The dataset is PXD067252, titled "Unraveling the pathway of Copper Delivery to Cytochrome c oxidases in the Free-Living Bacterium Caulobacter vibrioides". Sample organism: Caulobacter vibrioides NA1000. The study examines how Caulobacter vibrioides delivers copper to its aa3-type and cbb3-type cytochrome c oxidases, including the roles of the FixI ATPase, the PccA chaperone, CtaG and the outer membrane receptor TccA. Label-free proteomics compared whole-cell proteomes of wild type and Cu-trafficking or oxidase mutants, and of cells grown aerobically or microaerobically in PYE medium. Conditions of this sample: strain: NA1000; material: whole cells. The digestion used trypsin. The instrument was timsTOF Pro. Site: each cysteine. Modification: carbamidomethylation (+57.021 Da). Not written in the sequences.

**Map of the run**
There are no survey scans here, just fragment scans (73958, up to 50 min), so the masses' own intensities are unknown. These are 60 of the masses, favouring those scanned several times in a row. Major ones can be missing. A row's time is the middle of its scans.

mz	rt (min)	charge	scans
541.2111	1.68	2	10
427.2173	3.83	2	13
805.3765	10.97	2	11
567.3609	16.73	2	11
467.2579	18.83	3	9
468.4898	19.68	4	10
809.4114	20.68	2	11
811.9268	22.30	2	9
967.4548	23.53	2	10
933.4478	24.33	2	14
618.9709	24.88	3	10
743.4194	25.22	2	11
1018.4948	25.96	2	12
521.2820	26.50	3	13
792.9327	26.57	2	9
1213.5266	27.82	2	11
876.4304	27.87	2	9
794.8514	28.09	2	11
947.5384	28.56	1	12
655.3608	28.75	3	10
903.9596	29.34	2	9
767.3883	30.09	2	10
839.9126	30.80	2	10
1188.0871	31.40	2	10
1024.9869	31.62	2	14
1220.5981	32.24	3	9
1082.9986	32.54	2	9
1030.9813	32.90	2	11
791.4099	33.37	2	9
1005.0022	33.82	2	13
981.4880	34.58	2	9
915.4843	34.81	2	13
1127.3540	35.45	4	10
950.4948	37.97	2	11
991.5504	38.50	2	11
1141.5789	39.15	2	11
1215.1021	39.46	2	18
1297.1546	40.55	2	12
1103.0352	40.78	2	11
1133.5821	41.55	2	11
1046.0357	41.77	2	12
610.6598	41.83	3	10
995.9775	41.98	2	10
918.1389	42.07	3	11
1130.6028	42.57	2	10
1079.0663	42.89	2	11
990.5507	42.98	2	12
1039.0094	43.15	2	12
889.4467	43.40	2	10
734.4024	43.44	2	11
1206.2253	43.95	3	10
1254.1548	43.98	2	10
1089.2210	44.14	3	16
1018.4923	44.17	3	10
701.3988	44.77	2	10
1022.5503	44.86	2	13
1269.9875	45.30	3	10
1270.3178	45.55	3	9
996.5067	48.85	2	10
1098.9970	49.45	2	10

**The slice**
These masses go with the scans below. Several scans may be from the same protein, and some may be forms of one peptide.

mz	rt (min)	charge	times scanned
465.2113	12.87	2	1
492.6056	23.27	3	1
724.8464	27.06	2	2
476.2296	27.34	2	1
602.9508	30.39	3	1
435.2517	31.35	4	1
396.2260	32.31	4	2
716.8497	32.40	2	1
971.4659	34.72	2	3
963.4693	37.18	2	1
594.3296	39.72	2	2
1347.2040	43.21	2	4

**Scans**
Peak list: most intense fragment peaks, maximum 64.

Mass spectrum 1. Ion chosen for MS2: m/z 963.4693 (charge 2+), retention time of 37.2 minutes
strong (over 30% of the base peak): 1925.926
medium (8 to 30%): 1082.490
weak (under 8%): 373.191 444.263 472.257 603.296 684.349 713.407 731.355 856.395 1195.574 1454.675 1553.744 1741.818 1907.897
Annotation: 684.349: y5 | 856.395: y7 +GD | 1082.490: y9 +PE | 1195.574: y10 +L | 1454.675: y12 +MQ | 1553.744: y13 +V | 1741.818: y15 +GM | 373.191: b4 | 472.257: b5 +V | 603.296: b6 +M | 731.355: b7 +Q | 444.263: a5 | 1925.926: prec
Candidate: ALGMVMQLPEGDRYSMK, probability 0.99
Source protein: ATP-dependent zinc metalloprotease FtsH (ftsH, B8H444)

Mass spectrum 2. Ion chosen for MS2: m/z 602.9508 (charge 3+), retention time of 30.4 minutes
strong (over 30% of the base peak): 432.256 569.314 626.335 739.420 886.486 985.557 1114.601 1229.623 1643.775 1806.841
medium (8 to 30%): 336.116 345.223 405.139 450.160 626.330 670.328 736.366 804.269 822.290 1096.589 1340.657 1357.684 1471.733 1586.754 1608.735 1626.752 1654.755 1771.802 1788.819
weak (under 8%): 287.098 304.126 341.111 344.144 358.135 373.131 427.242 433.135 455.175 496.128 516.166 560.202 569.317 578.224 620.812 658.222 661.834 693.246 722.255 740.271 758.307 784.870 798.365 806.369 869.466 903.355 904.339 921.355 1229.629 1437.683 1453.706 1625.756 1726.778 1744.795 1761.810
Annotation: 345.223: y3 +VAR | 432.256: y4 +S | 569.317: y5 +H | 626.335: y6 +G | 739.420: y7 +L | 886.486: y8 +F | 985.557: y9 +V | 1114.601: y10 +E | 1229.629: y11 +D | 1357.684: y12 +Q | 1471.733: y13 +N | 736.366: y13(2+) | 1586.754: y14 +D | 1643.775: y15 +G | 336.116: b3 +YGD | 450.160: b4 +N | 578.224: b5 +Q | 693.246: b6 +D | 822.290: b7 +E | 921.355: b8 +V | 869.466: y8-NH3 | 1096.589: y10-H2O | 1340.657: y12-NH3 | 1453.706: y13-H2O | 784.870: y14-H2O(2+) | 1625.756: y15-H2O | 1626.752: y15-NH3 | 433.135: b4-NH3 | 560.202: b5-H2O | 804.269: b7-H2O | 903.355: b8-H2O | 904.339: b8-NH3 | 1806.841: prec | 287.098: internal GDN | 344.144: internal DEV | 358.135: internal DNQ
Candidate: YGDNQDEVFLGHSVAR, probability 0.99
Source protein: ATP-dependent zinc metalloprotease FtsH (ftsH, B8H444)

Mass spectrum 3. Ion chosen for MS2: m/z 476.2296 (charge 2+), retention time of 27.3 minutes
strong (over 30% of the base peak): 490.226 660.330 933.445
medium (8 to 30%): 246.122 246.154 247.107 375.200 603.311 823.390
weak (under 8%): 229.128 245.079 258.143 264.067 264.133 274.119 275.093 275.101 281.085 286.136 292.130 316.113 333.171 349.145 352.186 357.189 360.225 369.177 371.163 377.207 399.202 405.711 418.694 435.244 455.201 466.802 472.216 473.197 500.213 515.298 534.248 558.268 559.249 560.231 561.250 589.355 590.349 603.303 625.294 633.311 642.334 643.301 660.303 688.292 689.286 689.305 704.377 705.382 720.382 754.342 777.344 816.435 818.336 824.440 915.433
Annotation: 246.154: y2 +AR | 375.200: y3 +E | 490.226: y4 +D | 603.311: y5 +L | 660.330: y6 +G | 823.390: y7 +Y | 292.130: b2 +QY | 349.145: b3 +G | 777.344: b7 | 229.128: y2-NH3 | 357.189: y3-H2O | 472.216: y4-H2O | 473.197: y4-NH3 | 643.301: y6-NH3 | 274.119: b2-H2O | 275.101: b2-NH3 | 559.249: b5-H2O | 560.231: b5-NH3 | 688.292: b6-H2O | 689.286: b6-NH3 | 264.133: a2 | 316.113: internal DEA
Candidate: QYGLDEAR, probability 0.99
Source protein: ATP-dependent zinc metalloprotease FtsH (ftsH, B8H444)

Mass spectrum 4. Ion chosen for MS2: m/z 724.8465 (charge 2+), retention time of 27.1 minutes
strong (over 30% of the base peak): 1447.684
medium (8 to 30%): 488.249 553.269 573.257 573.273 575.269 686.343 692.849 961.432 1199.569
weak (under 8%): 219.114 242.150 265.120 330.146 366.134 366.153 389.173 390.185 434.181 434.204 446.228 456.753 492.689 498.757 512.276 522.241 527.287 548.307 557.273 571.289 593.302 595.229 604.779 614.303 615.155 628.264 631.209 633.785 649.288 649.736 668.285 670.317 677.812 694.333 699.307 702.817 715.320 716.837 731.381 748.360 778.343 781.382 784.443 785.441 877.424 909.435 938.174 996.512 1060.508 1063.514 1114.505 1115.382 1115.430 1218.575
Annotation: 573.257: y5 | 686.343: y6 +L | 961.432: y8 +M(ox)Q | 1060.508: y9 +V | 242.150: b3 +ALG | 488.249: b5 +M(ox)V | 330.146: y3-NH3 | 522.241: y9-NH3(2+) | 571.289: b6-CH4SO
Candidate: ALGM(ox)VM(ox)QLPEGDR, probability 0.90
Source protein: ATP-dependent zinc metalloprotease FtsH (ftsH, B8H444)

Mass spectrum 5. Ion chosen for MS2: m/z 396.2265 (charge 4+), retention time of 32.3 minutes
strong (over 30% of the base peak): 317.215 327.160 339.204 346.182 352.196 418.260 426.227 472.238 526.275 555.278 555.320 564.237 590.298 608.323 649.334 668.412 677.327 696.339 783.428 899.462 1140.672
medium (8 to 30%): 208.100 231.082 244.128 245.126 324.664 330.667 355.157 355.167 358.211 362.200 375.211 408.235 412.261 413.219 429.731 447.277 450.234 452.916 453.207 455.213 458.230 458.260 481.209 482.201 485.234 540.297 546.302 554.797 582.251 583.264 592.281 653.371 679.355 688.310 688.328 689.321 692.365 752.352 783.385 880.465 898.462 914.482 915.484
Annotation: 317.215: y3 +LGK | 418.260: y4 +T | 555.320: y5 +H | 668.412: y6 +L | 783.428: y7 +D | 898.462: y8 +D | 914.482: b8 | 880.465: y8-H2O
Candidate: ILTDKIDDLHTLGK, probability 0.90
Source protein: ATP-dependent zinc metalloprotease FtsH (ftsH, B8H444)

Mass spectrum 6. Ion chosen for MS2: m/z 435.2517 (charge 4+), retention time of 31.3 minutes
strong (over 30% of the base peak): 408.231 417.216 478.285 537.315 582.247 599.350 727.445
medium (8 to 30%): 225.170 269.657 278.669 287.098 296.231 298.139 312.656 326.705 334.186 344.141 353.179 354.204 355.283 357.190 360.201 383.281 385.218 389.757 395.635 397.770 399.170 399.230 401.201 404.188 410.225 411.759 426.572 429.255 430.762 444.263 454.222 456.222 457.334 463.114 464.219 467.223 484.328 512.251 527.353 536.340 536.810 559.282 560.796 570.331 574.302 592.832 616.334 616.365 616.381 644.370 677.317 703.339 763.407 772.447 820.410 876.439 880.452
Annotation: 570.331: y10(2+) | 383.281: b3 +RIL | 484.328: b4 +T | 599.350: b5 +D | 727.445: b6 +K | 478.285: b8(2+) +ID | 537.315: y5-H2O | 269.657: y5-NH3(2+) | 880.452: y8-H2O | 411.759: b7-H2O(2+) | 355.283: a3
Candidate: RILTDKIDDLHTLGK, probability 0.90
Source protein: ATP-dependent zinc metalloprotease FtsH (ftsH, B8H444)

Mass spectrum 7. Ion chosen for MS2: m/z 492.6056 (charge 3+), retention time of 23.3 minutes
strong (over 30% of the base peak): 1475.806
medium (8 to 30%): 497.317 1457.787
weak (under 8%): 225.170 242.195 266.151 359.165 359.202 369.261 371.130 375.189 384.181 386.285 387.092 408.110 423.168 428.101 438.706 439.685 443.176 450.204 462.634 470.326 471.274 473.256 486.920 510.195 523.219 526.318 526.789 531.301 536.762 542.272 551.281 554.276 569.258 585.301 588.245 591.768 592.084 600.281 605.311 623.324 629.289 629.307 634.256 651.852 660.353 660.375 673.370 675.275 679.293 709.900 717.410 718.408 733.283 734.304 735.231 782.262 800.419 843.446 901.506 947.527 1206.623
Annotation: 531.301: y4 | 266.151: y4(2+) | 554.276: y9(2+) | 1206.623: y10 +V | 660.353: y11(2+) +L | 369.261: b3 +RLV | 497.317: b4 +Q | 660.375: b5 +Y | 717.410: b6 +G | 359.202: b6(2+) | 473.256: b8(2+) +LD | 629.307: y5-NH3 | 651.852: y11-NH3(2+) | 242.195: a2 | 486.920: prec-NH3(3+) | 1475.806: prec
Candidate: RLVQYGLDEARR, probability 0.99
Source protein: ATP-dependent zinc metalloprotease FtsH (ftsH, B8H444)

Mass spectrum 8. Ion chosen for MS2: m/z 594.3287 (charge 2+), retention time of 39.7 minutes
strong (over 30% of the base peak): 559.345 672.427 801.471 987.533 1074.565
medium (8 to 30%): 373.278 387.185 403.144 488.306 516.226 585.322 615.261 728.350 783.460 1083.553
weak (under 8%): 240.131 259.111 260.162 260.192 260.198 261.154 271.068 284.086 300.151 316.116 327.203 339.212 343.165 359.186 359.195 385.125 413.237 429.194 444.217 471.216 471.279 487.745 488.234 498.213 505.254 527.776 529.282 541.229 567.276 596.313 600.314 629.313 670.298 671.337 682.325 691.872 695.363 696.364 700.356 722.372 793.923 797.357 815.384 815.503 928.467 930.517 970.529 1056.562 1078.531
Annotation: 260.198: y2 +LK | 373.278: y3 +I | 488.306: y4 +D | 559.345: y5 +A | 672.427: y6 +I | 801.471: y7 +E | 930.517: y8 +E | 987.533: y9 +G | 1074.565: y10 +S | 387.185: b4 | 516.226: b5 +E | 629.313: b6 +I | 700.356: b7 +A | 815.384: b8 +D | 928.467: b9 +I | 471.279: y4-NH3 | 783.460: y7-H2O | 1056.562: y10-H2O | 529.282: y10-NH3(2+) | 240.131: b3-H2O | 498.213: b5-H2O | 797.357: b8-H2O | 488.234: a5 | 585.322: prec-H2O(2+) | 316.116: internal GEE | 403.144: internal SGEE | 413.237: internal IADI | 429.194: internal GEEI
Candidate: LSGEEIADILK, probability 0.99
Source protein: ATP-dependent zinc metalloprotease FtsH (ftsH, B8H444)

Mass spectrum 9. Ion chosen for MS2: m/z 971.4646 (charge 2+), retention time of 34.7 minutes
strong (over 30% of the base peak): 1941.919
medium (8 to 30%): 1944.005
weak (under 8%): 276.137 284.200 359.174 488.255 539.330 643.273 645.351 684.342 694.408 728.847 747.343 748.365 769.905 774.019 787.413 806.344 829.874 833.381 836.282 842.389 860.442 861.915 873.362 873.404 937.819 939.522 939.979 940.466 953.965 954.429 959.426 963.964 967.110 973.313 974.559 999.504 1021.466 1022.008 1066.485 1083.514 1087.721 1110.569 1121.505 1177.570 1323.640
Relative to scan 1, the neutral mass is about 15.99 Da heavier. Shared peaks include scan 1's y5. Shifted by that mass: scan 1's b5 to 488.255, b7 to 747.343.
Annotation: 684.342: y5 | 1323.640: y11 | 488.255: b5 | 747.343: b7 +MQ | 860.442: b8 +L | 1177.570: y10-H2O | 842.389: y14-NH3(2+) | 940.466: b9-NH3 | 1941.919: prec
Candidate: ALGM(ox)VMQLPEGDRYSMK, probability 0.85; else none of these, probability 0.15
Source protein: ATP-dependent zinc metalloprotease FtsH (ftsH, B8H444)

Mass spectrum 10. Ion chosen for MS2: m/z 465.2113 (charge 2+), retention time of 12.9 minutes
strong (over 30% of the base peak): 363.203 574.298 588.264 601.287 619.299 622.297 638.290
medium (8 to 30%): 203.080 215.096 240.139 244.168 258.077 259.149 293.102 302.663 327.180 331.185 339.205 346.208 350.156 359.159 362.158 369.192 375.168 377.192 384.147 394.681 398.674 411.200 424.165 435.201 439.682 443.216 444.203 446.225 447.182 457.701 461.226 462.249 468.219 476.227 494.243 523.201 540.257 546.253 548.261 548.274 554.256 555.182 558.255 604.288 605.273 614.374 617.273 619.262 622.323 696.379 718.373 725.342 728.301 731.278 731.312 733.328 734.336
Annotation: 363.203: y3 +TSR | 638.290: y5 +QM(ox) | 574.298: y5-CH4SO | 375.168: y6-NH3(2+)
Candidate: YQQM(ox)TSR, probability 0.80; else none of these, probability 0.20
Source protein: ATP-dependent zinc metalloprotease FtsH (ftsH, B8H444), if the peptide is right

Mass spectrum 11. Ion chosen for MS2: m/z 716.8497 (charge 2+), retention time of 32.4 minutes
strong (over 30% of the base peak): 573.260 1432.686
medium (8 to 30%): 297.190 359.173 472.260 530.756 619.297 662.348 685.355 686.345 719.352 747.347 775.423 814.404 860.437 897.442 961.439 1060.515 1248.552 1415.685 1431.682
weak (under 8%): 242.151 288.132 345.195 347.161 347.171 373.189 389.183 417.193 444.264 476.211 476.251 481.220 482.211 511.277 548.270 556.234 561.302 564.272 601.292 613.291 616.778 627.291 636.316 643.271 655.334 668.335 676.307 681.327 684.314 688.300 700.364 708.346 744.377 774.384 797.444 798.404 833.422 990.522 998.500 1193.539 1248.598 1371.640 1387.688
Compared with scan 4, the neutral mass is about 15.99 Da lighter. Shared peaks include that scan's b3, y5, y6, y8 and y9. Moved by the same mass: scan 4's b5 to 472.260.
Annotation: 347.171: y3 +GDR | 476.211: y4 +E | 573.260: y5 +P | 686.345: y6 +L | 814.404: y7 +Q | 961.439: y8 +M(ox) | 481.220: y8(2+) | 1060.515: y9 +V | 530.756: y9(2+) | 1248.552: y11 +GM | 681.327: y12(2+) +L | 242.151: b3 +ALG | 373.189: b4 +M | 472.260: b5 +V | 619.297: b6 +M(ox) | 747.347: b7 +Q | 860.437: b8 +L | 556.234: y5-NH3 | 668.335: y6-H2O | 897.442: y8-CH4SO | 601.292: b6-H2O | 345.195: a4 | 444.264: a5 | 719.352: a7 | 708.346: prec-NH3(2+) | 1432.686: prec | 389.183: internal M(ox)QL
Candidate: ALGMVM(ox)QLPEGDR, probability 0.99
Source protein: ATP-dependent zinc metalloprotease FtsH (ftsH, B8H444)

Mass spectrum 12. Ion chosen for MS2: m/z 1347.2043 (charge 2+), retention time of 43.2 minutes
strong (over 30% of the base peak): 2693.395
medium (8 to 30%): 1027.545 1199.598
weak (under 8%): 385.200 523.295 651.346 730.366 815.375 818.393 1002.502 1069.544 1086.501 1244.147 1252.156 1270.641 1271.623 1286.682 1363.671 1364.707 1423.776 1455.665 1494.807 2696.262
Annotation: 730.366: y9 | 1027.545: y12 +PLS | 1423.776: y16 | 1494.807: y17 +A | 1086.501: b10 | 1199.598: b11 +I | 1270.641: b12 +A | 1252.156: b26(2+) | 2693.395: prec
Candidate: REEEEAATAVIAPSLVPLSPGAGASVTA, probability 0.60; else none of these, probability 0.40
Source protein: ATP-dependent zinc metalloprotease FtsH (ftsH, B8H444), if the peptide is right

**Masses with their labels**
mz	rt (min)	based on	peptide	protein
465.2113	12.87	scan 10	YQQM(ox)TSR (uncertain)	ftsH, if the peptide is right
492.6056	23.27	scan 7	RLVQYGLDEARR	ftsH
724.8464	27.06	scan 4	ALGM(ox)VM(ox)QLPEGDR	ftsH
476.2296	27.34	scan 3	QYGLDEAR	ftsH
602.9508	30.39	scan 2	YGDNQDEVFLGHSVAR	ftsH
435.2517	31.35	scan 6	RILTDKIDDLHTLGK	ftsH
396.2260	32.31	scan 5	ILTDKIDDLHTLGK	ftsH
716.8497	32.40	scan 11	ALGMVM(ox)QLPEGDR	ftsH
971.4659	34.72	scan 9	ALGM(ox)VMQLPEGDRYSMK	ftsH
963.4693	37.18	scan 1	ALGMVMQLPEGDRYSMK	ftsH
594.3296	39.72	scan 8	LSGEEIADILK	ftsH
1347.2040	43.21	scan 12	REEEEAATAVIAPSLVPLSPGAGASVTA (uncertain)	ftsH, if the peptide is right

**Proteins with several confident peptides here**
- Scans 1, 2, 3, 4, 5, 6, 7, 8, 9 and 11: 8 peptides of ATP-dependent zinc metalloprotease FtsH (ftsH, B8H444). These scans cover residues 441-457, 517-532, 550-575 and 583-593 of its 626 residues. Scans 10 and 12 may belong here too.